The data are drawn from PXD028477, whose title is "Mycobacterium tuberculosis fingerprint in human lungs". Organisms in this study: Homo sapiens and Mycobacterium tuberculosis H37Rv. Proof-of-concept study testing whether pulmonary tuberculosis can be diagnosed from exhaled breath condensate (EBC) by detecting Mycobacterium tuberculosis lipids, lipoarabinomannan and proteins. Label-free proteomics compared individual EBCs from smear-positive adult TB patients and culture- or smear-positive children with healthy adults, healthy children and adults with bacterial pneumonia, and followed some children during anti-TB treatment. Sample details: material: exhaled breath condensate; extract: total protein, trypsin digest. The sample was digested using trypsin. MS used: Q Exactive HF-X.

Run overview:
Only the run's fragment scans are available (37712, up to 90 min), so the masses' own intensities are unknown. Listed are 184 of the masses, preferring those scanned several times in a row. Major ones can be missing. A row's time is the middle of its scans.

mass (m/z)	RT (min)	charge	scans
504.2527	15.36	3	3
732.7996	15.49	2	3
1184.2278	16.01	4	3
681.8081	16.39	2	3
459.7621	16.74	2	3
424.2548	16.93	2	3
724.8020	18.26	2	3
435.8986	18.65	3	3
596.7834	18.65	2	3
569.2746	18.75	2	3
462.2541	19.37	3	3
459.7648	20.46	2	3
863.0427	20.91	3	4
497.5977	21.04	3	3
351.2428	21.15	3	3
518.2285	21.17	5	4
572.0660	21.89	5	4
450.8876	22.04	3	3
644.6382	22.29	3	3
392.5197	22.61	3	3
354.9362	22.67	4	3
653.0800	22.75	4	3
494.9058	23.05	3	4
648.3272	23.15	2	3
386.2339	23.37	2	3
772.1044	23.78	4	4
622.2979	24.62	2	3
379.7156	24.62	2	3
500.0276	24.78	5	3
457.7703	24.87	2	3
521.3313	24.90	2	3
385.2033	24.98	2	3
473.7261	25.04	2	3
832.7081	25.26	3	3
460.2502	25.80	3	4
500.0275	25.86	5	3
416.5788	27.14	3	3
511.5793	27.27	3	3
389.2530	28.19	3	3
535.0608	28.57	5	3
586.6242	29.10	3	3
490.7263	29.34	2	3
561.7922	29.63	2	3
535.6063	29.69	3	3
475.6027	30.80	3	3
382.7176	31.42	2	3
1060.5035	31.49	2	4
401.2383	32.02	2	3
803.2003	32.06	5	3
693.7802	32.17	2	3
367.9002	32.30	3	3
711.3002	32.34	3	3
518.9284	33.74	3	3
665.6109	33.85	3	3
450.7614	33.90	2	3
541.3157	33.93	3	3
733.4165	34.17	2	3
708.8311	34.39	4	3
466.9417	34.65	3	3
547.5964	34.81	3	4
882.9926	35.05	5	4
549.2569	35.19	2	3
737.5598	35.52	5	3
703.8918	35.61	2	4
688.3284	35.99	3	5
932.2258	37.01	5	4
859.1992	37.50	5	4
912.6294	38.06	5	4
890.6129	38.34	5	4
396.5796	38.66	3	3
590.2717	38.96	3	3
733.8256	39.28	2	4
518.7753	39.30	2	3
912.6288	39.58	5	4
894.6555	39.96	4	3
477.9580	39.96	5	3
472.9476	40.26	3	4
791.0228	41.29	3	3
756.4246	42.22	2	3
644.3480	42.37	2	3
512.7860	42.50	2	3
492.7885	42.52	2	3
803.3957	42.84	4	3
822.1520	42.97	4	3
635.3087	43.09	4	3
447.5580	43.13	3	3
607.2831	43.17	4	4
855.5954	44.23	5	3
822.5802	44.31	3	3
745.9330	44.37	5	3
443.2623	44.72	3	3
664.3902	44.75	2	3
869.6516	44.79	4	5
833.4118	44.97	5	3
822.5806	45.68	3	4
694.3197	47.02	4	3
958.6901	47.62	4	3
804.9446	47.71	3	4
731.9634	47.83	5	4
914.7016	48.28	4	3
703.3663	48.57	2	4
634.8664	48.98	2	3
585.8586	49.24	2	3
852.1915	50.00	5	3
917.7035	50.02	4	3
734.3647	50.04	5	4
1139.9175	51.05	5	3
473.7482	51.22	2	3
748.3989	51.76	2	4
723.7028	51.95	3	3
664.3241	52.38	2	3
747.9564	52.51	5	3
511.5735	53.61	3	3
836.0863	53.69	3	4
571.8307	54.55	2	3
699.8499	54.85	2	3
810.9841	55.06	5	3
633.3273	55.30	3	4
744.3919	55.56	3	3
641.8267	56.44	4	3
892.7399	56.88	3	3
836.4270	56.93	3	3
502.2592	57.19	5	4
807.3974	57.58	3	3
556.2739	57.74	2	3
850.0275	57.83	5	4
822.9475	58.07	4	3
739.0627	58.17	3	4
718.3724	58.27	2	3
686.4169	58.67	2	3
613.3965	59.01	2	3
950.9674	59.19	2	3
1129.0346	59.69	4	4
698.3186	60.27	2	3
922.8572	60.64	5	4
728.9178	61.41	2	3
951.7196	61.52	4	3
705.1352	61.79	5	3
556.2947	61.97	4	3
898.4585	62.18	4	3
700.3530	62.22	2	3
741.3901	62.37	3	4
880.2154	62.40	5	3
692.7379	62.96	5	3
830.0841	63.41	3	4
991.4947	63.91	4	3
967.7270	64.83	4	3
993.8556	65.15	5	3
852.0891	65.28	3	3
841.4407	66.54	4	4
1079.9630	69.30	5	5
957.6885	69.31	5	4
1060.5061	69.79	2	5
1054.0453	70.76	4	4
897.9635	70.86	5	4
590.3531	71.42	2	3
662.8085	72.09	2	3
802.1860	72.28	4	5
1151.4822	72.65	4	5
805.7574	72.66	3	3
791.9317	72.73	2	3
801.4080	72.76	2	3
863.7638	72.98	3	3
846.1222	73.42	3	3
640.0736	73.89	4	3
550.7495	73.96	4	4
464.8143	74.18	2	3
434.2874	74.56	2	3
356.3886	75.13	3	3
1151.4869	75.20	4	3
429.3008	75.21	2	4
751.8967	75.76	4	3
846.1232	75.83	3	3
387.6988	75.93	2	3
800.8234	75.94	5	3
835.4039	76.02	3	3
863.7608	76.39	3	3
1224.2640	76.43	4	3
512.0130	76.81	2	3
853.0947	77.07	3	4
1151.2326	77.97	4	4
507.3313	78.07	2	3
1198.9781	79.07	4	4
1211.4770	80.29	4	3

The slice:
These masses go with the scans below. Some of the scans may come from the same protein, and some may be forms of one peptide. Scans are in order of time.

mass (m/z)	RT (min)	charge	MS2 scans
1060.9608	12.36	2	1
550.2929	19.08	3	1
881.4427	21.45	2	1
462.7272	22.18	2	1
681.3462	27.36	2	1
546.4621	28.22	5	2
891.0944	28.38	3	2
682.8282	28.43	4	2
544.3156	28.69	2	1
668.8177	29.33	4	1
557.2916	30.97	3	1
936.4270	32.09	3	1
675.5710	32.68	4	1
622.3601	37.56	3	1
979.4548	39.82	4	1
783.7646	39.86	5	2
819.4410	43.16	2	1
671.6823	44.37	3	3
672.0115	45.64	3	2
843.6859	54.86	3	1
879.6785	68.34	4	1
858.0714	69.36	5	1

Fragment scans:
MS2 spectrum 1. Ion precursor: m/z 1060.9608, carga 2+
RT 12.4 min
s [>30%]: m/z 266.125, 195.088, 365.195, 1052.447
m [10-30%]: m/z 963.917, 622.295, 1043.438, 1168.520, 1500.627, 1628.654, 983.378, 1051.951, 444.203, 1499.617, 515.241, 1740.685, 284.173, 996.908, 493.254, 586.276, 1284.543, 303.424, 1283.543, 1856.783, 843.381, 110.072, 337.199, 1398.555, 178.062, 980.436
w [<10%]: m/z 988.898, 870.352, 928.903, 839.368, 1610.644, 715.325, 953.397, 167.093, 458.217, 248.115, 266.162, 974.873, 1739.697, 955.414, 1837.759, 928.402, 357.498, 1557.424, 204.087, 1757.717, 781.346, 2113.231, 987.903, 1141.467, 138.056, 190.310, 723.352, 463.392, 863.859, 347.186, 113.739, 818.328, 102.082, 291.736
Ranking:
1) GHAVQETDDTSHQEAAC(cam)HK (confidence 99%)
Peak labels: 284.173 -> y(2), 444.203 -> y(3), 515.241 -> y(4), 586.276 -> y(5), 715.325 -> y(6), 843.381 -> y(7), 980.436 -> y(8), 1168.520 -> y(10), 1283.543 -> y(11), 1398.555 -> y(12), 1499.617 -> y(13), 1628.654 -> y(14), 928.402 -> y(16) 2+, 963.917 -> y(17) 2+, 195.088 -> b(2), 266.125 -> b(3), 365.195 -> b(4), 493.254 -> b(5), 622.295 -> b(6), 723.352 -> b(7), 953.397 -> b(9), 1141.467 -> b(11), 839.368 -> b(16) 2+, 1837.759 -> b(17), 987.903 -> b(18) 2+, 266.162 -> y(2)-H2O, 1610.644 -> y(14)-H2O, 1739.697 -> y(15)-NH3, 870.352 -> y(15)-NH3 2+, 955.414 -> y(17)-NH3 2+, 248.115 -> b(3)-H2O, 347.186 -> b(4)-H2O, 167.093 -> a(2), 337.199 -> a(4), 1051.951 -> precursor-H2O 2+, 1052.447 -> precursor-NH3 2+, 110.072 -> immonium H, 928.903 -> y(16) 2+ isotope, 1284.543 -> y(11) isotope, 1500.627 -> y(13) isotope

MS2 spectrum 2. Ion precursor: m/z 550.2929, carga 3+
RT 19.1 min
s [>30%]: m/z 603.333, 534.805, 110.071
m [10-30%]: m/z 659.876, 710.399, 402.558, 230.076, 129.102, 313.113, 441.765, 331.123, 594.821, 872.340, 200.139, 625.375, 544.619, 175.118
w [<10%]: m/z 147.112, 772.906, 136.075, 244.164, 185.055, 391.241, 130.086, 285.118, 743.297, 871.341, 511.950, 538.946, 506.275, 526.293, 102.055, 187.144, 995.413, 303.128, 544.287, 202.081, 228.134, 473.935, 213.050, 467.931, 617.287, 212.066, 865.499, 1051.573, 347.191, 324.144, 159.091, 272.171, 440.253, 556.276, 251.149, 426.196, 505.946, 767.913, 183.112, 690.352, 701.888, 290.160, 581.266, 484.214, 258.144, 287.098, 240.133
Ranking:
1) DNTIHWTRPQKPR (confidence 99%)
Peak labels: 175.118 -> y(1), 272.171 -> y(2), 625.375 -> y(5), 391.241 -> y(6) 2+, 441.765 -> y(7) 2+, 534.805 -> y(8) 2+, 603.333 -> y(9) 2+, 659.876 -> y(10) 2+, 440.253 -> y(10) 3+, 710.399 -> y(11) 2+, 473.935 -> y(11) 3+, 511.950 -> y(12) 3+, 230.076 -> b(2), 331.123 -> b(3), 581.266 -> b(5), 865.499 -> y(7)-NH3, 1051.573 -> y(8)-NH3, 526.293 -> y(8)-NH3 2+, 594.821 -> y(9)-NH3 2+, 701.888 -> y(11)-NH3 2+, 212.066 -> b(2)-H2O, 213.050 -> b(2)-NH3, 313.113 -> b(3)-H2O, 426.196 -> b(4)-H2O, 202.081 -> a(2), 303.128 -> a(3), 544.287 -> precursor-H2O 3+, 544.619 -> precursor-NH3 3+, 251.149 -> int(IH), 324.144 -> int(HW), 110.071 -> immonium H, 159.091 -> immonium W

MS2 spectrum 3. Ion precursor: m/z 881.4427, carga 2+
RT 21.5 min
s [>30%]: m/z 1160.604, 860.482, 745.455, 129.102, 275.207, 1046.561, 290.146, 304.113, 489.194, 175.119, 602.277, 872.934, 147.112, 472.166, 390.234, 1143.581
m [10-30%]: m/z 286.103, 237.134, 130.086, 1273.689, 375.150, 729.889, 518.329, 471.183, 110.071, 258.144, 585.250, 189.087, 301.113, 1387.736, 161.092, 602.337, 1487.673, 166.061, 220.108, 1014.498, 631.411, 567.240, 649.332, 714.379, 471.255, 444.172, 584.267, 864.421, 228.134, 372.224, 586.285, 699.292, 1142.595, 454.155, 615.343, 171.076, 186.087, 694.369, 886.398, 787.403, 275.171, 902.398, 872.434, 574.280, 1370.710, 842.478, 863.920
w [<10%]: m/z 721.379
Ranking:
1) TSDANINWN(deam)NLKDKK (confidence 95%)
Peak labels: 147.112 -> y(1), 275.207 -> y(2), 390.234 -> y(3), 518.329 -> y(4), 631.411 -> y(5), 745.455 -> y(6), 860.482 -> y(7), 1046.561 -> y(8), 1160.604 -> y(9), 1273.689 -> y(10), 1387.736 -> y(11), 694.369 -> y(11) 2+, 729.889 -> y(12) 2+, 787.403 -> y(13) 2+, 189.087 -> b(2), 304.113 -> b(3), 375.150 -> b(4), 489.194 -> b(5), 602.277 -> b(6), 902.398 -> b(8), 1487.673 -> b(13), 129.102 -> y(1)-H2O, 130.086 -> y(1)-NH3, 372.224 -> y(3)-H2O, 842.478 -> y(7)-H2O, 1142.595 -> y(9)-H2O, 1143.581 -> y(9)-NH3, 1370.710 -> y(11)-NH3, 721.379 -> y(12)-NH3 2+, 171.076 -> b(2)-H2O, 286.103 -> b(3)-H2O, 471.183 -> b(5)-H2O, 472.166 -> b(5)-NH3, 584.267 -> b(6)-H2O, 585.250 -> b(6)-NH3, 699.292 -> b(7)-NH3, 161.092 -> a(2), 574.280 -> a(6), 872.434 -> precursor-H2O 2+, 872.934 -> precursor-NH3 2+, 186.087 -> int(AN), 228.134 -> int(NI), 301.113 -> int(DAN), 471.255 -> int(N(deam)NLK)

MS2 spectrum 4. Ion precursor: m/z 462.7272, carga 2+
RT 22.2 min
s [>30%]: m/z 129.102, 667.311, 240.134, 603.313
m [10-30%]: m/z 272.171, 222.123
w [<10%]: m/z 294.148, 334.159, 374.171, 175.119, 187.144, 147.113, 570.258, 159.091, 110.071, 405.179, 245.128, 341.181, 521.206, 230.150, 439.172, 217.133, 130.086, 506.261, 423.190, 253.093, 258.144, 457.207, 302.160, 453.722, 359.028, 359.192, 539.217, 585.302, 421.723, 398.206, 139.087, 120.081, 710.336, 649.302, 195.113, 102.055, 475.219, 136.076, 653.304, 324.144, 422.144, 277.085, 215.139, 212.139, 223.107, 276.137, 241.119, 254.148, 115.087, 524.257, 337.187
Ranking:
1) EKPFEM(ox)K (confidence 99%)
Peak labels: 147.113 -> y(1), 294.148 -> y(2), 423.190 -> y(3), 570.258 -> y(4), 667.311 -> y(5), 334.159 -> y(5) 2+, 398.206 -> y(6) 2+, 258.144 -> b(2), 129.102 -> y(1)-H2O, 130.086 -> y(1)-NH3, 276.137 -> y(2)-H2O, 359.192 -> y(3)-CH4SO, 405.179 -> y(3)-H2O, 506.261 -> y(4)-CH4SO, 603.313 -> y(5)-CH4SO, 649.302 -> y(5)-H2O, 302.160 -> y(5)-CH4SO 2+, 240.134 -> b(2)-H2O, 241.119 -> b(2)-NH3, 337.187 -> b(3)-H2O, 102.055 -> a(1), 230.150 -> a(2), 453.722 -> precursor-H2O 2+, 374.171 -> int(PFE), 521.206 -> int(PFEM(ox)), 120.081 -> immonium F

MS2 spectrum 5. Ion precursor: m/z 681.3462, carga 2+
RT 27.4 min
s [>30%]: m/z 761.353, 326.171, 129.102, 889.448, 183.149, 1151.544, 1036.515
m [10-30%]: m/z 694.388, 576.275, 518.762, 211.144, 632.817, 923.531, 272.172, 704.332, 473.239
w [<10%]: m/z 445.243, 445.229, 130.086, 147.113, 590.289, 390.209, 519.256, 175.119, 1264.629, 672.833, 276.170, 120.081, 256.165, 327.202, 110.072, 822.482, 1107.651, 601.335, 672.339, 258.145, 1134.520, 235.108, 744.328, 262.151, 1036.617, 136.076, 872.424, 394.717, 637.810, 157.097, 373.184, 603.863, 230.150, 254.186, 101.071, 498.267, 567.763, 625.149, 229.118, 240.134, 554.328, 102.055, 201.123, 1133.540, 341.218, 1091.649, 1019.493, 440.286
Ranking:
1) PLDFKGNAEQSR (confidence 99%)
Peak labels: 175.119 -> y(1), 262.151 -> y(2), 390.209 -> y(3), 519.256 -> y(4), 590.289 -> y(5), 704.332 -> y(6), 761.353 -> y(7), 889.448 -> y(8), 445.229 -> y(8) 2+, 1036.515 -> y(9), 518.762 -> y(9) 2+, 1151.544 -> y(10), 576.275 -> y(10) 2+, 1264.629 -> y(11), 632.817 -> y(11) 2+, 211.144 -> b(2), 326.171 -> b(3), 473.239 -> b(4), 601.335 -> b(5), 373.184 -> y(3)-NH3, 744.328 -> y(7)-NH3, 872.424 -> y(8)-NH3, 1019.493 -> y(9)-NH3, 1133.540 -> y(10)-H2O, 1134.520 -> y(10)-NH3, 567.763 -> y(10)-NH3 2+, 183.149 -> a(2), 445.243 -> a(4), 672.339 -> precursor-H2O 2+, 672.833 -> precursor-NH3 2+, 201.123 -> int(LD-CO), 229.118 -> int(LD), 276.170 -> int(FK), 101.071 -> immonium Q, 102.055 -> immonium E, 120.081 -> immonium F

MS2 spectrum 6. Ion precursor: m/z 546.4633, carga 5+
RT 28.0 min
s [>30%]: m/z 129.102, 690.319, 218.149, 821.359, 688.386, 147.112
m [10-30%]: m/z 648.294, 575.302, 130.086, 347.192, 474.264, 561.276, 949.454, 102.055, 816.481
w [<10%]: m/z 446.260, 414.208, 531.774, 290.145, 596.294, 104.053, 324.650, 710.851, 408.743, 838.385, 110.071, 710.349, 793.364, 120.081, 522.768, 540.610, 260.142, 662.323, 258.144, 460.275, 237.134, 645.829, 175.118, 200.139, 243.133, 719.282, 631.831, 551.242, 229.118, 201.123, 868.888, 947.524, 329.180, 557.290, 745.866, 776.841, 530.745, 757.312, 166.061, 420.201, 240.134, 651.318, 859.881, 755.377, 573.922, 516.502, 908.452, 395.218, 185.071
Ranking:
1) HTTERDFH(cam)VDEQTTVKVPMMNR (confidence 10%)
2) H(cam)TTERDFHVDEQTTVKVPMMNR (confidence 10%)
3) HTTERDFHVDEQTTVK(cam)VPMMNR (confidence 5%)
Peak labels for the first candidate: 175.118 -> y(1), 420.201 -> y(3), 551.242 -> y(4), 648.294 -> y(5), 324.650 -> y(5) 2+, 776.841 -> b(12) 2+, 868.888 -> b(14)-H2O 2+, 102.055 -> immonium E, 104.053 -> immonium M, 110.071 -> immonium H, 120.081 -> immonium F

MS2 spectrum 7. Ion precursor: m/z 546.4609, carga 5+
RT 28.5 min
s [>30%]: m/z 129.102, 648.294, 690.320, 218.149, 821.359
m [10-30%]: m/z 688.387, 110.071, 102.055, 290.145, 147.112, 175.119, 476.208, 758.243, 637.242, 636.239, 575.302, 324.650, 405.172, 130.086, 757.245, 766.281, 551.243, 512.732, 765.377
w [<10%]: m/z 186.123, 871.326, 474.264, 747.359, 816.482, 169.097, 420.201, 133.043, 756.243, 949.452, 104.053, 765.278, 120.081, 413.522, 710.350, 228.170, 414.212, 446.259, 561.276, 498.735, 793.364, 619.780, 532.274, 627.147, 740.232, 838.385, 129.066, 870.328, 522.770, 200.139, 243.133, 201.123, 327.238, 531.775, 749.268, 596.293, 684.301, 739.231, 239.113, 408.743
Ranking:
1) HTTERDFHVDEQTTVK(cam)VPMMNR (confidence 35%)
Peak labels: 175.119 -> y(1), 420.201 -> y(3), 551.243 -> y(4), 648.294 -> y(5), 324.650 -> y(5) 2+, 747.359 -> y(6), 239.113 -> b(2), 512.732 -> b(8) 2+, 619.780 -> b(10) 2+, 413.522 -> b(10) 3+, 684.301 -> b(11) 2+, 102.055 -> immonium E, 104.053 -> immonium M, 110.071 -> immonium H, 120.081 -> immonium F

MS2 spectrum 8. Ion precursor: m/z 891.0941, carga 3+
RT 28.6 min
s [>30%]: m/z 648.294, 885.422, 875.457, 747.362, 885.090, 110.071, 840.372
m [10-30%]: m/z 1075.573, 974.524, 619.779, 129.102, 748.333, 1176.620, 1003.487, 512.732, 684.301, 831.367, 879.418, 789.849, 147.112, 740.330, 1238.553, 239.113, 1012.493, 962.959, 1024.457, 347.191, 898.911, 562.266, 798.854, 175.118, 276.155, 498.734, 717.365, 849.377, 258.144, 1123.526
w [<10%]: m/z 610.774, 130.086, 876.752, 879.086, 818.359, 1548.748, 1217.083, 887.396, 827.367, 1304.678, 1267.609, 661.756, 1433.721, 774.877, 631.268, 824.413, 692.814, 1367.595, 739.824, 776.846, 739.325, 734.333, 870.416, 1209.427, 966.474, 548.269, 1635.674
Ranking:
1) HTTERDFHVDEQTTVKVPMMNR (confidence 99%)
Peak labels: 175.118 -> y(1), 648.294 -> y(5), 747.362 -> y(6), 875.457 -> y(7), 974.524 -> y(8), 1075.573 -> y(9), 1176.620 -> y(10), 1304.678 -> y(11), 1433.721 -> y(12), 717.365 -> y(12) 2+, 1548.748 -> y(13), 774.877 -> y(13) 2+, 824.413 -> y(14) 2+, 966.474 -> y(16) 2+, 1217.083 -> y(20) 2+, 1267.609 -> y(21) 2+, 239.113 -> b(2), 740.330 -> b(6), 887.396 -> b(7), 1024.457 -> b(8), 512.732 -> b(8) 2+, 1123.526 -> b(9), 562.266 -> b(9) 2+, 1238.553 -> b(10), 619.779 -> b(10) 2+, 1367.595 -> b(11), 684.301 -> b(11) 2+, 748.333 -> b(12) 2+, 798.854 -> b(13) 2+, 849.377 -> b(14) 2+, 898.911 -> b(15) 2+, 962.959 -> b(16) 2+, 1012.493 -> b(17) 2+, 631.268 -> y(5)-NH3, 610.774 -> b(10)-H2O 2+, 739.325 -> b(12)-H2O 2+, 739.824 -> b(12)-NH3 2+, 789.849 -> b(13)-H2O 2+, 840.372 -> b(14)-H2O 2+, 1003.487 -> b(17)-H2O 2+, 885.090 -> precursor-H2O 3+, 885.422 -> precursor-NH3 3+, 110.071 -> immonium H

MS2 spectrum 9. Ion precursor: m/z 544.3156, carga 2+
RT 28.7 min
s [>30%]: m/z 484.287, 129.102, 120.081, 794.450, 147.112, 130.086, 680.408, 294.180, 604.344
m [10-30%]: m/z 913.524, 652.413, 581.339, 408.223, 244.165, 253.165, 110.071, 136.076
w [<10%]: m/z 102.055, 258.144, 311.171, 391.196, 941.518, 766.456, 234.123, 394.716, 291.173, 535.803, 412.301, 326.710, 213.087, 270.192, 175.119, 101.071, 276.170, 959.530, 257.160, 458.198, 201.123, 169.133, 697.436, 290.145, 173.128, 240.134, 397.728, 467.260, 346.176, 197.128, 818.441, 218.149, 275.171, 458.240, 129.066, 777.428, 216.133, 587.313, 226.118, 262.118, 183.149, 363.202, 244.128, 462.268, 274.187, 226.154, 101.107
Ranking:
1) LRVDPVNFK (confidence 99%)
Protein: Hemoglobin subunit alpha (HBA1, P69905) (or a close relative)
Peak labels: 147.112 -> y(1), 294.180 -> y(2), 408.223 -> y(3), 604.344 -> y(5), 818.441 -> y(7), 270.192 -> b(2), 484.287 -> b(4), 581.339 -> b(5), 291.173 -> b(5) 2+, 680.408 -> b(6), 794.450 -> b(7), 397.728 -> b(7) 2+, 941.518 -> b(8), 129.102 -> y(1)-H2O, 130.086 -> y(1)-NH3, 276.170 -> y(2)-H2O, 391.196 -> y(3)-NH3, 587.313 -> y(5)-NH3, 253.165 -> b(2)-NH3, 467.260 -> b(4)-NH3, 777.428 -> b(7)-NH3, 652.413 -> a(6), 766.456 -> a(7), 913.524 -> a(8), 535.803 -> precursor-NH3 2+, 169.133 -> int(PV-CO), 197.128 -> int(PV), 213.087 -> int(DP), 234.123 -> int(NF-CO), 262.118 -> int(NF), 311.171 -> int(PVN), 458.240 -> int(PVNF), 101.107 -> immonium K, 120.081 -> immonium F

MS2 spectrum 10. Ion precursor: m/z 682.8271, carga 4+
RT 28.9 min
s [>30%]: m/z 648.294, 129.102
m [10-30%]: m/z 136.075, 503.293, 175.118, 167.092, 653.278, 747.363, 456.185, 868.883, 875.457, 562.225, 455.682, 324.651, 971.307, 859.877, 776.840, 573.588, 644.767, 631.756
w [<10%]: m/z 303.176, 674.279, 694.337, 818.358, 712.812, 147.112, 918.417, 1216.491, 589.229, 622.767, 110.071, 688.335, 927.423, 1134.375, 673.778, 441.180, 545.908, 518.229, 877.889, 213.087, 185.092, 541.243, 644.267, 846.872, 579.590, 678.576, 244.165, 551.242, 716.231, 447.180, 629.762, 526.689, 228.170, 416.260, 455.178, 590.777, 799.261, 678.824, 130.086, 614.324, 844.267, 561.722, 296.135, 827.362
Relative to scan 8, this peptide measures about 57.02 Da heavier. Shared peaks include that scan's y(1), y(5), y(6) and y(7). Moved by the same mass, divided by the ion's charge: that scan's b(2) to 296.135, b(8) 2+ to 541.243, b(9) 2+ to 590.777, b(11) 2+ to 712.812, b(12) 2+ to 776.840.
Ranking:
1) H(cam)TTERDFHVDEQTTVKVPMMNR (confidence 60%)
2) (cam)-HTTERDFHVDEQTTVKVPMMNR (confidence 5%)
Peak labels for the first candidate: 175.118 -> y(1), 551.242 -> y(4), 648.294 -> y(5), 324.651 -> y(5) 2+, 747.363 -> y(6), 875.457 -> y(7), 296.135 -> b(2), 541.243 -> b(8) 2+, 590.777 -> b(9) 2+, 712.812 -> b(11) 2+, 776.840 -> b(12) 2+, 518.229 -> b(12) 3+, 827.362 -> b(13) 2+, 877.889 -> b(14) 2+, 927.423 -> b(15) 2+, 694.337 -> b(17) 3+, 818.358 -> b(13)-H2O 2+, 868.883 -> b(14)-H2O 2+, 918.417 -> b(15)-H2O 2+, 167.092 -> a(1), 678.576 -> precursor-NH3 4+, 228.170 -> int(VK), 110.071 -> immonium H, 678.824 -> precursor-NH3 4+ isotope

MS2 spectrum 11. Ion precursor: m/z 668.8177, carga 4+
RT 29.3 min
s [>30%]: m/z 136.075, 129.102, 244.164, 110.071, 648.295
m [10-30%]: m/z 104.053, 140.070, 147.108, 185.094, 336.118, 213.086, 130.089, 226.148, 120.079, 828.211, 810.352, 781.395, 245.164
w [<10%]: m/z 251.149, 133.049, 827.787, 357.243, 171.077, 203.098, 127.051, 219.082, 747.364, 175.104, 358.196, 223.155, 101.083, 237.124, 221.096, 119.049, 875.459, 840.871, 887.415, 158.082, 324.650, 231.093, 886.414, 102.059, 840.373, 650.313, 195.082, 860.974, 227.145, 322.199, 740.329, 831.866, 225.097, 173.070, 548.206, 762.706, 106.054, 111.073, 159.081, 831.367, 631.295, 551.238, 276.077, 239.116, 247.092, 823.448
Relative to scan 8, this peptide measures about 0.98 Da heavier. Shared peaks include that scan's b(2), b(6), b(7), y(5), y(6) and y(7).
Ranking:
1) HTTERDFHVDEQ(deam)TTVKVPMMNR (confidence 50%)
2) HTTERDFHVDEQTTVKVPMMNR picked at isotope +1 (confidence 15%)
Peak labels for the first candidate: 551.238 -> y(4), 648.295 -> y(5), 324.650 -> y(5) 2+, 747.364 -> y(6), 875.459 -> y(7), 239.116 -> b(2), 740.329 -> b(6), 887.415 -> b(7), 840.871 -> b(14)-H2O 2+, 104.053 -> immonium M, 110.071 -> immonium H, 120.079 -> immonium F, 111.073 -> immonium H isotope

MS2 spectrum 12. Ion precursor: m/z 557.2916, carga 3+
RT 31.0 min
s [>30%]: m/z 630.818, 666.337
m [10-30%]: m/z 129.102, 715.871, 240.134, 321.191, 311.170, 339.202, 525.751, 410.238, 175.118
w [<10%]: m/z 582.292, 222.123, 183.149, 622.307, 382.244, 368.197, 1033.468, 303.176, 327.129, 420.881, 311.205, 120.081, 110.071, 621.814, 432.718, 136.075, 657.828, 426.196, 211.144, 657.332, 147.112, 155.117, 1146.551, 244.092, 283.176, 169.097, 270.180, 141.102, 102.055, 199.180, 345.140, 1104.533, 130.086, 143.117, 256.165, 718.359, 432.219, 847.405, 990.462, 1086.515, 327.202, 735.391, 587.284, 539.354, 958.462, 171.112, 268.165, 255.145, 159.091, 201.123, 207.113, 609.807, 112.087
Ranking:
1) (pyro)-QKVAPLGEEFREGAR (confidence 99%)
Peak labels: 175.118 -> y(1), 303.176 -> y(3), 432.219 -> y(4), 735.391 -> y(6), 368.197 -> y(6) 2+, 432.718 -> y(7) 2+, 525.751 -> y(9) 2+, 582.292 -> y(10) 2+, 630.818 -> y(11) 2+, 666.337 -> y(12) 2+, 715.871 -> y(13) 2+, 240.134 -> b(2), 339.202 -> b(3), 410.238 -> b(4), 718.359 -> y(6)-NH3, 847.405 -> y(7)-NH3, 1033.468 -> y(9)-NH3, 1146.551 -> y(10)-NH3, 621.814 -> y(11)-H2O 2+, 622.307 -> y(11)-NH3 2+, 657.332 -> y(12)-H2O 2+, 657.828 -> y(12)-NH3 2+, 222.123 -> b(2)-H2O, 321.191 -> b(3)-H2O, 311.205 -> a(3), 382.244 -> a(4), 141.102 -> int(AP-CO), 143.117 -> int(VA-CO), 169.097 -> int(AP), 171.112 -> int(VA), 183.149 -> int(PL-CO), 211.144 -> int(PL), 268.165 -> int(VAP), 102.055 -> immonium E, 112.087 -> immonium R-NH3, 120.081 -> immonium F

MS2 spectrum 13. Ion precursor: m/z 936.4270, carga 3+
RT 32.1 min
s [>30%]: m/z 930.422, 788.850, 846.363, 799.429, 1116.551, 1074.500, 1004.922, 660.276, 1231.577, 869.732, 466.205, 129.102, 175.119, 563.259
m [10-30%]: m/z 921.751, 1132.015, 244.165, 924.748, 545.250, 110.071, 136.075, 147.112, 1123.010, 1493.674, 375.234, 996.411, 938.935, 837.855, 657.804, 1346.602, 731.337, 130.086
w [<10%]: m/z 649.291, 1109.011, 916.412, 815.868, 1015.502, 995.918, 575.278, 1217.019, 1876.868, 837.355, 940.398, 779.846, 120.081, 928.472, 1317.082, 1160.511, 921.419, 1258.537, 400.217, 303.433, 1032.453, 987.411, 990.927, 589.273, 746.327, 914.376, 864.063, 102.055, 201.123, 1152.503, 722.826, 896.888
Ranking:
1) AEMGRN(deam)RDFVHFDDTSEPPTETVR (confidence 99%)
Peak labels: 175.119 -> y(1), 375.234 -> y(3), 799.429 -> y(7), 400.217 -> y(7) 2+, 928.472 -> y(8), 1015.502 -> y(9), 1116.551 -> y(10), 1231.577 -> y(11), 1346.602 -> y(12), 1493.674 -> y(13), 815.868 -> y(14) 2+, 1876.868 -> y(16), 938.935 -> y(16) 2+, 1074.500 -> y(18) 2+, 1132.015 -> y(19) 2+, 869.732 -> y(22) 3+, 545.250 -> b(5), 660.276 -> b(6), 466.205 -> b(8) 2+, 589.273 -> b(10) 2+, 657.804 -> b(11) 2+, 731.337 -> b(12) 2+, 788.850 -> b(13) 2+, 846.363 -> b(14) 2+, 896.888 -> b(15) 2+, 940.398 -> b(16) 2+, 1004.922 -> b(17) 2+, 1152.503 -> b(20) 2+, 1217.019 -> b(21) 2+, 1317.082 -> b(23) 2+, 1123.010 -> y(19)-H2O 2+, 914.376 -> b(8)-NH3, 1160.511 -> b(10)-NH3, 649.291 -> b(11)-NH3 2+, 722.826 -> b(12)-NH3 2+, 779.846 -> b(13)-H2O 2+, 837.355 -> b(14)-H2O 2+, 837.855 -> b(14)-NH3 2+, 995.918 -> b(17)-H2O 2+, 996.411 -> b(17)-NH3 2+, 1258.537 -> b(22)-H2O 2+, 930.422 -> precursor-H2O 3+, 201.123 -> int(TV), 102.055 -> immonium E, 110.071 -> immonium H, 120.081 -> immonium F

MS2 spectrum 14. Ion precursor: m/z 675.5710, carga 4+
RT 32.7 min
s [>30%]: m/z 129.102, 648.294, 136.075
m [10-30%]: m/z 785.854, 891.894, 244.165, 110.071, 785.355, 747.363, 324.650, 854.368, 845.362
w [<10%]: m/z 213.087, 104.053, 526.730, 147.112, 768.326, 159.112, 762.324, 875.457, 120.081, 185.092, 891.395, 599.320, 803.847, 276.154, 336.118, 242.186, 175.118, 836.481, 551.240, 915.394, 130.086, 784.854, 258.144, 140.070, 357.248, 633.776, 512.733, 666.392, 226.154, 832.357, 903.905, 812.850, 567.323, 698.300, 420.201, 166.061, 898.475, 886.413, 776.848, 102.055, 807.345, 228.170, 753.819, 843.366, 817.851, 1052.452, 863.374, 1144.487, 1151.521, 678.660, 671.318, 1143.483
Compared with scan 8, the neutral mass is about 27.99 Da heavier. Shared peaks include that scan's y(1), y(5), y(6) and y(7). Shifted by that mass, divided by the ion's charge: scan 8's b(6) to 768.326, b(7) to 915.394, b(8) to 1052.452, b(8) 2+ to 526.730, b(9) to 1151.521.
Ranking:
1) (fo)-HTTERDFHVDEQTTVKVPMMNR (confidence 80%)
Peak labels: 175.118 -> y(1), 420.201 -> y(3), 551.240 -> y(4), 648.294 -> y(5), 324.650 -> y(5) 2+, 747.363 -> y(6), 875.457 -> y(7), 166.061 -> b(1), 768.326 -> b(6), 915.394 -> b(7), 1052.452 -> b(8), 526.730 -> b(8) 2+, 1151.521 -> b(9), 633.776 -> b(10) 2+, 698.300 -> b(11) 2+, 762.324 -> b(12) 2+, 812.850 -> b(13) 2+, 863.374 -> b(14) 2+, 753.819 -> b(12)-NH3 2+, 803.847 -> b(13)-H2O 2+, 854.368 -> b(14)-H2O 2+, 903.905 -> b(15)-H2O 2+, 671.318 -> precursor-NH3 4+, 102.055 -> immonium E, 104.053 -> immonium M, 110.071 -> immonium H, 120.081 -> immonium F

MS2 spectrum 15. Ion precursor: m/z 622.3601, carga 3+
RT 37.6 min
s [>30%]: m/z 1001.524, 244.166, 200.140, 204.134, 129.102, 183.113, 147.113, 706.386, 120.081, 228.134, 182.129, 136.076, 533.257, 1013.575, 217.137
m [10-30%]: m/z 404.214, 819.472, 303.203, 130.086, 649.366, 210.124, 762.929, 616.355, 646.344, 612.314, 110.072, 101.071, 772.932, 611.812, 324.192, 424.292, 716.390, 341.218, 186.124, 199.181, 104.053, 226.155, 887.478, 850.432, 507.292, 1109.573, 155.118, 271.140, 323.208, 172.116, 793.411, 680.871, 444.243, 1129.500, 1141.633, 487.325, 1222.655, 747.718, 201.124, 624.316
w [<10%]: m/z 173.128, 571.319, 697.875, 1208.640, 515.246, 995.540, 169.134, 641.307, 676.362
Ranking:
1) QVLLNGVQPSRADALVGK (confidence 99%)
Peak labels: 147.113 -> y(1), 204.134 -> y(2), 303.203 -> y(3), 487.325 -> y(5), 244.166 -> y(5) 2+, 1013.575 -> y(10), 507.292 -> y(10) 2+, 1141.633 -> y(11), 571.319 -> y(11) 2+, 649.366 -> y(13) 2+, 706.386 -> y(14) 2+, 762.929 -> y(15) 2+, 819.472 -> y(16) 2+, 228.134 -> b(2), 341.218 -> b(3), 129.102 -> y(1)-H2O, 130.086 -> y(1)-NH3, 186.124 -> y(2)-H2O, 697.875 -> y(14)-NH3 2+, 210.124 -> b(2)-H2O, 323.208 -> b(3)-H2O, 324.192 -> b(3)-NH3, 680.871 -> b(13)-H2O 2+, 716.390 -> b(14)-H2O 2+, 772.932 -> b(15)-H2O 2+, 101.071 -> a(1), 200.140 -> a(2), 616.355 -> precursor-H2O 3+, 271.140 -> int(NGV)

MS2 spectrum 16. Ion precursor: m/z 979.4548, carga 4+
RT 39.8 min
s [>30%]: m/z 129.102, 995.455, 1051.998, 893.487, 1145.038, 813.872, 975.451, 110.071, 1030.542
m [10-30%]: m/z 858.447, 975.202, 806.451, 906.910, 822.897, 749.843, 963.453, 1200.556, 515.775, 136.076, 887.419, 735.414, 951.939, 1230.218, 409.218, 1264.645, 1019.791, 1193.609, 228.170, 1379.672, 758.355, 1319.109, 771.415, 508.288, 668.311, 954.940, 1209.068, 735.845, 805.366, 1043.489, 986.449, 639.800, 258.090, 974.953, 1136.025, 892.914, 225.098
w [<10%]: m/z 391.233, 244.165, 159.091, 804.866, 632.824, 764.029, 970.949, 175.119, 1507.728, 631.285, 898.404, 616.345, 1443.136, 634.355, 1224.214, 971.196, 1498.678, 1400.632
Ranking:
1) VKYKDHSPC(cam)YGYQWLSEEHQDAYHSANLVFSR (confidence 98%)
Peak labels: 175.119 -> y(1), 409.218 -> y(3), 508.288 -> y(4), 735.414 -> y(6), 806.451 -> y(7), 893.487 -> y(8), 1030.542 -> y(9), 515.775 -> y(9) 2+, 1193.609 -> y(10), 1264.645 -> y(11), 632.824 -> y(11) 2+, 1379.672 -> y(12), 1507.728 -> y(13), 822.897 -> y(14) 2+, 887.419 -> y(15) 2+, 951.939 -> y(16) 2+, 995.455 -> y(17) 2+, 1051.998 -> y(18) 2+, 1145.038 -> y(19) 2+, 1209.068 -> y(20) 2+, 1319.109 -> y(22) 2+, 1400.632 -> y(23) 2+, 1019.791 -> y(25) 3+, 228.170 -> b(2), 391.233 -> b(3), 634.355 -> b(5), 771.415 -> b(6), 858.447 -> b(7), 639.800 -> b(10) 2+, 668.311 -> b(11) 2+, 1498.678 -> b(12), 749.843 -> b(12) 2+, 813.872 -> b(13) 2+, 906.910 -> b(14) 2+, 963.453 -> b(15) 2+, 1443.136 -> b(23) 2+, 986.449 -> y(17)-H2O 2+, 1043.489 -> y(18)-NH3 2+, 1200.556 -> y(20)-NH3 2+, 616.345 -> b(5)-H2O, 631.285 -> b(10)-NH3 2+, 804.866 -> b(13)-H2O 2+, 805.366 -> b(13)-NH3 2+, 898.404 -> b(14)-NH3 2+, 954.940 -> b(15)-NH3 2+, 974.953 -> precursor-H2O 4+, 975.202 -> precursor-NH3 4+, 225.098 -> int(HS), 258.090 -> int(PC(cam)), 110.071 -> immonium H, 136.076 -> immonium Y, 159.091 -> immonium W, 975.451 -> precursor-NH3 4+ isotope

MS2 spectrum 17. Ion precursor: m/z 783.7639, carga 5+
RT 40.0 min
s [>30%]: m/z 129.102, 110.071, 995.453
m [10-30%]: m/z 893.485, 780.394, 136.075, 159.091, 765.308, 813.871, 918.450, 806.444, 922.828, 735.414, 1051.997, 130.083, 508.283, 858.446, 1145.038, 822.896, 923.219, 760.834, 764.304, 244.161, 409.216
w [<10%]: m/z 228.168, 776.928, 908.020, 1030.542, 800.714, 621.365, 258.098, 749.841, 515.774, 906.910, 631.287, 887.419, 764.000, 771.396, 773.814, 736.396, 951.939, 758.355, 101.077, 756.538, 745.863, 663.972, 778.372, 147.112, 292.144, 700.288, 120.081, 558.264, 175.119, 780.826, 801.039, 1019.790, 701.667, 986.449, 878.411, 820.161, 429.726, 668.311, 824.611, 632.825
Same neutral mass as scan 16, at another charge and at about the same time. Shared peaks include that scan's y(11) 2+, y(14) 2+, y(15) 2+, y(16) 2+, y(17) 2+, y(18) 2+, y(19) 2+ and y(25) 3+.
Ranking:
1) VKYKDHSPC(cam)YGYQWLSEEHQDAYHSANLVFSR (confidence 98%)
Peak labels: 175.119 -> y(1), 409.216 -> y(3), 508.283 -> y(4), 621.365 -> y(5), 735.414 -> y(6), 806.444 -> y(7), 893.485 -> y(8), 1030.542 -> y(9), 515.774 -> y(9) 2+, 632.825 -> y(11) 2+, 822.896 -> y(14) 2+, 887.419 -> y(15) 2+, 951.939 -> y(16) 2+, 995.453 -> y(17) 2+, 663.972 -> y(17) 3+, 1051.997 -> y(18) 2+, 701.667 -> y(18) 3+, 1145.038 -> y(19) 2+, 1019.790 -> y(25) 3+, 228.168 -> b(2), 858.446 -> b(7), 429.726 -> b(7) 2+, 558.264 -> b(9) 2+, 668.311 -> b(11) 2+, 749.841 -> b(12) 2+, 813.871 -> b(13) 2+, 906.910 -> b(14) 2+, 878.411 -> y(15)-H2O 2+, 986.449 -> y(17)-H2O 2+, 631.287 -> b(10)-NH3 2+, 110.071 -> immonium H, 120.081 -> immonium F, 136.075 -> immonium Y, 159.091 -> immonium W

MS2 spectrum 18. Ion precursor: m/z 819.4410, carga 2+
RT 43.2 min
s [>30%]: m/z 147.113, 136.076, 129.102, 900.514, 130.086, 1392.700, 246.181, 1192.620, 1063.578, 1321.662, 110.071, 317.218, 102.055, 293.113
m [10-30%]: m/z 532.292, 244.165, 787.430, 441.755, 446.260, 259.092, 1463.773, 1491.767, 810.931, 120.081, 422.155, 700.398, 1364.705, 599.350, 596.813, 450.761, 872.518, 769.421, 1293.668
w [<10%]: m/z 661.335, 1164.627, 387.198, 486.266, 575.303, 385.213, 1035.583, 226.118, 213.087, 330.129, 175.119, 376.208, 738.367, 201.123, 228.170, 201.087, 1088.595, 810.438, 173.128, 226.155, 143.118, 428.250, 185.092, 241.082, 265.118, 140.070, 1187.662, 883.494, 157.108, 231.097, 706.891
Ranking:
1) RTEVLTSLYEEAVK (confidence 99%)
Peak labels: 147.113 -> y(1), 246.181 -> y(2), 317.218 -> y(3), 446.260 -> y(4), 575.303 -> y(5), 738.367 -> y(6), 387.198 -> b(3), 486.266 -> b(4), 599.350 -> b(5), 700.398 -> b(6), 787.430 -> b(7), 900.514 -> b(8), 450.761 -> b(8) 2+, 1063.578 -> b(9), 532.292 -> b(9) 2+, 1192.620 -> b(10), 596.813 -> b(10) 2+, 1321.662 -> b(11), 661.335 -> b(11) 2+, 1392.700 -> b(12), 1491.767 -> b(13), 129.102 -> y(1)-H2O, 130.086 -> y(1)-NH3, 228.170 -> y(2)-H2O, 428.250 -> y(4)-H2O, 1463.773 -> y(13)-H2O, 769.421 -> b(7)-H2O, 385.213 -> b(7)-H2O 2+, 883.494 -> b(8)-NH3, 441.755 -> b(8)-H2O 2+, 872.518 -> a(8), 1035.583 -> a(9), 1164.627 -> a(10), 1293.668 -> a(11), 1364.705 -> a(12), 810.438 -> precursor-H2O 2+, 810.931 -> precursor-NH3 2+, 173.128 -> int(SL-CO), 201.087 -> int(EA), 201.123 -> int(SL), 213.087 -> int(TE-H2O), 231.097 -> int(TE), 241.082 -> int(EE-H2O), 259.092 -> int(EE), 265.118 -> int(YE-CO), 293.113 -> int(YE), 330.129 -> int(EEA), 422.155 -> int(YEE), 102.055 -> immonium E, 136.076 -> immonium Y

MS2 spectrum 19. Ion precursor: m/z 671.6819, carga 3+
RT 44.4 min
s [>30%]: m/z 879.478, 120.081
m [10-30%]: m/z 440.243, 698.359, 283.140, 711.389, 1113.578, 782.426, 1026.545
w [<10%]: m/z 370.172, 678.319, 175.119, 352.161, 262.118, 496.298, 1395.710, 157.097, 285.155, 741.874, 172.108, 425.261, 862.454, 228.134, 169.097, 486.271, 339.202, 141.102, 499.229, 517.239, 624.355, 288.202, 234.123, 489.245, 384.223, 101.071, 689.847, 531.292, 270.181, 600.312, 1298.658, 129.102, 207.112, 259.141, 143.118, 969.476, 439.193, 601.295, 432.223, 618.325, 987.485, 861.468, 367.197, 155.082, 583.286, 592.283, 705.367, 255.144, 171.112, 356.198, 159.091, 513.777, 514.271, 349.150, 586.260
Ranking:
1) VGLNFSPGQSFPASQAHLR (confidence 99%)
Peak labels: 175.119 -> y(1), 288.202 -> y(2), 425.261 -> y(3), 496.298 -> y(4), 624.355 -> y(5), 711.389 -> y(6), 356.198 -> y(6) 2+, 782.426 -> y(7), 879.478 -> y(8), 440.243 -> y(8) 2+, 1026.545 -> y(9), 513.777 -> y(9) 2+, 1113.578 -> y(10), 1298.658 -> y(12), 1395.710 -> y(13), 698.359 -> y(13) 2+, 741.874 -> y(14) 2+, 157.097 -> b(2), 270.181 -> b(3), 384.223 -> b(4), 531.292 -> b(5), 618.325 -> b(6), 987.485 -> b(10), 861.468 -> y(8)-H2O, 862.454 -> y(8)-NH3, 689.847 -> y(13)-NH3 2+, 367.197 -> b(4)-NH3, 600.312 -> b(6)-H2O, 601.295 -> b(6)-NH3, 969.476 -> b(10)-H2O, 129.102 -> a(2), 141.102 -> int(PA-CO), 143.118 -> int(GL-CO), 155.082 -> int(PG), 169.097 -> int(PA), 171.112 -> int(GL), 228.134 -> int(LN), 234.123 -> int(NF-CO), 262.118 -> int(NF), 283.140 -> int(PGQ), 285.155 -> int(GLN), 349.150 -> int(NFS), 370.172 -> int(SPGQ), 432.223 -> int(GLNF), 517.239 -> int(PGQSF), 592.283 -> int(PASQAH), 101.071 -> immonium Q, 120.081 -> immonium F

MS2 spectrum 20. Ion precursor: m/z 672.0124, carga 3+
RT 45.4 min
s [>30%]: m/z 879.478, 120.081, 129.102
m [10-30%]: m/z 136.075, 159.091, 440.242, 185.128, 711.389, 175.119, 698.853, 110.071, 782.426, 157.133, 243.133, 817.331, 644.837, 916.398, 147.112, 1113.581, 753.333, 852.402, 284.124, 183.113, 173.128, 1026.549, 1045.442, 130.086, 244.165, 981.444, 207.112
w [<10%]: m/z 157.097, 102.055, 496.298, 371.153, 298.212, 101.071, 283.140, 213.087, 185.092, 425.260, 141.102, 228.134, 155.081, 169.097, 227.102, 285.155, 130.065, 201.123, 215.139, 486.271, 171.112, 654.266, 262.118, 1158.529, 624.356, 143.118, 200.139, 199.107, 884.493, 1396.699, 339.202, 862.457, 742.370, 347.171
Compared with scan 19, the neutral mass is about 0.99 Da heavier. Shared peaks include that scan's y(4), y(5), y(6), y(7), y(8), y(8) 2+, y(9) and y(10). Moved by the same mass, divided by the ion's charge: scan 19's y(13) to 1396.699, y(13) 2+ to 698.853, y(14) 2+ to 742.370.
Ranking:
1) VGLNFSPGQ(deam)SFPASQAHLR (confidence 95%)
Peak labels: 175.119 -> y(1), 425.260 -> y(3), 496.298 -> y(4), 624.356 -> y(5), 711.389 -> y(6), 782.426 -> y(7), 879.478 -> y(8), 440.242 -> y(8) 2+, 1026.549 -> y(9), 1113.581 -> y(10), 1396.699 -> y(13), 698.853 -> y(13) 2+, 742.370 -> y(14) 2+, 157.097 -> b(2), 862.457 -> y(8)-NH3, 129.102 -> a(2), 141.102 -> int(PA-CO), 143.118 -> int(GL-CO), 155.081 -> int(PG), 169.097 -> int(PA), 171.112 -> int(GL), 185.092 -> int(SP), 200.139 -> int(LN-CO), 228.134 -> int(LN), 262.118 -> int(NF), 284.124 -> int(PGQ(deam)), 285.155 -> int(GLN), 371.153 -> int(SPGQ(deam)), 101.071 -> immonium Q, 110.071 -> immonium H, 120.081 -> immonium F

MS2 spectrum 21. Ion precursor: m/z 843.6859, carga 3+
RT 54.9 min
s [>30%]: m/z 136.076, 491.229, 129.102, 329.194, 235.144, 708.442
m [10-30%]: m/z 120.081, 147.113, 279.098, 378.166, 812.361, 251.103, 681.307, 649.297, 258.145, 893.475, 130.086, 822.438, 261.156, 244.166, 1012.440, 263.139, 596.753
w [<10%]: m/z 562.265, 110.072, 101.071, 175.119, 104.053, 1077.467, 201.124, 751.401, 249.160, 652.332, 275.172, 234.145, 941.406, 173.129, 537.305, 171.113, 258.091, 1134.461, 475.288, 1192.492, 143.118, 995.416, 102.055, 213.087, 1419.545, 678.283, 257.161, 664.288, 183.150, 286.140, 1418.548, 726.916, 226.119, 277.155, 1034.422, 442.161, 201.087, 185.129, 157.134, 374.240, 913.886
Ranking:
1) VYDYYETDEFAVAEYSAPC(cam)SK, carrying a sodium ion in place of a proton (+21.982 Da) at an undetermined site (confidence 90%)
Peak labels: 147.113 -> y(1), 234.145 -> y(2), 491.229 -> y(4), 562.265 -> y(5), 649.297 -> y(6), 812.361 -> y(7), 941.406 -> y(8), 1012.440 -> y(9), 263.139 -> b(2), 378.166 -> b(3), 1418.548 -> b(11), 129.102 -> y(1)-H2O, 130.086 -> y(1)-NH3, 995.416 -> y(9)-NH3, 235.144 -> a(2), 143.118 -> int(AV-CO), 171.113 -> int(AV), 201.087 -> int(AE), 251.103 -> int(YS), 258.091 -> int(PC(cam)), 279.098 -> int(YD), 442.161 -> int(YDY), 102.055 -> immonium E, 120.081 -> immonium F, 136.076 -> immonium Y, 1419.545 -> b(11) isotope

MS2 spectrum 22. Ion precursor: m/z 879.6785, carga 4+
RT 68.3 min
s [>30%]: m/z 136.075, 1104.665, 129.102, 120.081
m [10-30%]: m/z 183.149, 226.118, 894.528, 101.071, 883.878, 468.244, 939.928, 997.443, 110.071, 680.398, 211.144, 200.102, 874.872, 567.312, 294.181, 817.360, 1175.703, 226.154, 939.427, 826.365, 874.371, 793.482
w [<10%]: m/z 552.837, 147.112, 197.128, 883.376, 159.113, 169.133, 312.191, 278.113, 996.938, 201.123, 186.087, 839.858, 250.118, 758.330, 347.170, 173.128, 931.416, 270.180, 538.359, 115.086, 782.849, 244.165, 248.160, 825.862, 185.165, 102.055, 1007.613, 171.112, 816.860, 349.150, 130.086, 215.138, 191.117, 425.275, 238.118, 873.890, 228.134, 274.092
Ranking:
1) DPKDFADRFMYEYSINYGQAPLTLLVGYTK (confidence 90%)
Peak labels: 147.112 -> y(1), 248.160 -> y(2), 468.244 -> y(4), 567.312 -> y(5), 680.398 -> y(6), 793.482 -> y(7), 894.528 -> y(8), 1007.613 -> y(9), 1104.665 -> y(10), 552.837 -> y(10) 2+, 1175.703 -> y(11), 758.330 -> b(12) 2+, 839.858 -> b(13) 2+, 883.376 -> b(14) 2+, 939.928 -> b(15) 2+, 996.938 -> b(16) 2+, 129.102 -> y(1)-H2O, 130.086 -> y(1)-NH3, 874.371 -> b(14)-H2O 2+, 874.872 -> b(14)-NH3 2+, 931.416 -> b(15)-NH3 2+, 173.128 -> int(SI-CO), 183.149 -> int(PL-CO), 186.087 -> int(GQ), 197.128 -> int(LT-H2O), 200.102 -> int(QA), 201.123 -> int(SI), 211.144 -> int(PL), 215.138 -> int(LT), 226.154 -> int(PK), 228.134 -> int(IN), 250.118 -> int(NY-CO), 270.180 -> int(LVG), 278.113 -> int(NY), 294.181 -> int(PLT-H2O), 312.191 -> int(PLT), 349.150 -> int(YGQ), 425.275 -> int(PLTL), 538.359 -> int(PLTLL), 101.071 -> immonium Q, 102.055 -> immonium E, 120.081 -> immonium F, 136.075 -> immonium Y, 883.878 -> b(14) 2+ isotope, 997.443 -> b(16) 2+ isotope

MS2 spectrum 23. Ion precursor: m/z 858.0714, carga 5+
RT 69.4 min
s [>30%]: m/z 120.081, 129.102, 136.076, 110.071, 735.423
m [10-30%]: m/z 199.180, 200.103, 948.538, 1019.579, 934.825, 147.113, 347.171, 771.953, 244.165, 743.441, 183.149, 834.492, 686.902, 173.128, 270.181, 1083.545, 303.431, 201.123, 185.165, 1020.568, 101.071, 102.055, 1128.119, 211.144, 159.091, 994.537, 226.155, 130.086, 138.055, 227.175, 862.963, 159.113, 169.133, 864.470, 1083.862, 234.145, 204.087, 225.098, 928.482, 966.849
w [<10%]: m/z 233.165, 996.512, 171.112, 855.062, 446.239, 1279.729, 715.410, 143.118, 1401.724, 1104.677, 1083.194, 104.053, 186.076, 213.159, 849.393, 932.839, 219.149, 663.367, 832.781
Ranking:
1) LLSHC(cam)LLVTLAAHLPAEFTPAVHASLDKFLAS(fo)VSTVLTSK (confidence 35%)
Protein: Hemoglobin subunit alpha (HBA1, P69905) (or a close relative), if the peptide is right
Peak labels: 147.113 -> y(1), 234.145 -> y(2), 735.423 -> y(7), 834.492 -> y(8), 1020.568 -> y(10), 227.175 -> b(2), 715.410 -> b(13) 2+, 771.953 -> b(14) 2+, 129.102 -> y(1)-H2O, 130.086 -> y(1)-NH3, 1019.579 -> b(9)-H2O, 199.180 -> a(2), 102.055 -> immonium E, 110.071 -> immonium H, 120.081 -> immonium F

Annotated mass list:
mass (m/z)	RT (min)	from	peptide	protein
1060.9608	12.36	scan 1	GHAVQETDDTSHQEAAC(cam)HK	-
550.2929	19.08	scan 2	DNTIHWTRPQKPR	-
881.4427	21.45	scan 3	TSDANINWN(deam)NLKDKK	-
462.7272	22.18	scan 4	EKPFEM(ox)K	-
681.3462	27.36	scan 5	PLDFKGNAEQSR	-
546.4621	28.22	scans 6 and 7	HTTERDFHVDEQTTVK(cam)VPMMNR (only a guess)	-
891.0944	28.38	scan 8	HTTERDFHVDEQTTVKVPMMNR	-
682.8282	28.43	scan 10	H(cam)TTERDFHVDEQTTVKVPMMNR (uncertain)	-
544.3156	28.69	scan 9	LRVDPVNFK	HBA1 (or a close relative)
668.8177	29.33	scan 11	HTTERDFHVDEQ(deam)TTVKVPMMNR (uncertain)	-
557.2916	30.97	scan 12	(pyro)-QKVAPLGEEFREGAR	-
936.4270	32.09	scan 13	AEMGRN(deam)RDFVHFDDTSEPPTETVR	-
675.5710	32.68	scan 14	(fo)-HTTERDFHVDEQTTVKVPMMNR (uncertain)	-
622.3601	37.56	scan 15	QVLLNGVQPSRADALVGK	-
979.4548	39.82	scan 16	VKYKDHSPC(cam)YGYQWLSEEHQDAYHSANLVFSR	-
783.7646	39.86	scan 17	VKYKDHSPC(cam)YGYQWLSEEHQDAYHSANLVFSR	-
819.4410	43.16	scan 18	RTEVLTSLYEEAVK	-
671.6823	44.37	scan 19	VGLNFSPGQSFPASQAHLR	-
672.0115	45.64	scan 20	VGLNFSPGQ(deam)SFPASQAHLR	-
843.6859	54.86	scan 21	VYDYYETDEFAVAEYSAPC(cam)SK with a sodium ion in place of a proton (+21.982 Da); the site is not settled	-
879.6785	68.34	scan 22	DPKDFADRFMYEYSINYGQAPLTLLVGYTK	-
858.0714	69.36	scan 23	LLSHC(cam)LLVTLAAHLPAEFTPAVHASLDKFLAS(fo)VSTVLTSK (only a guess)	HBA1 (or a close relative), if the peptide is right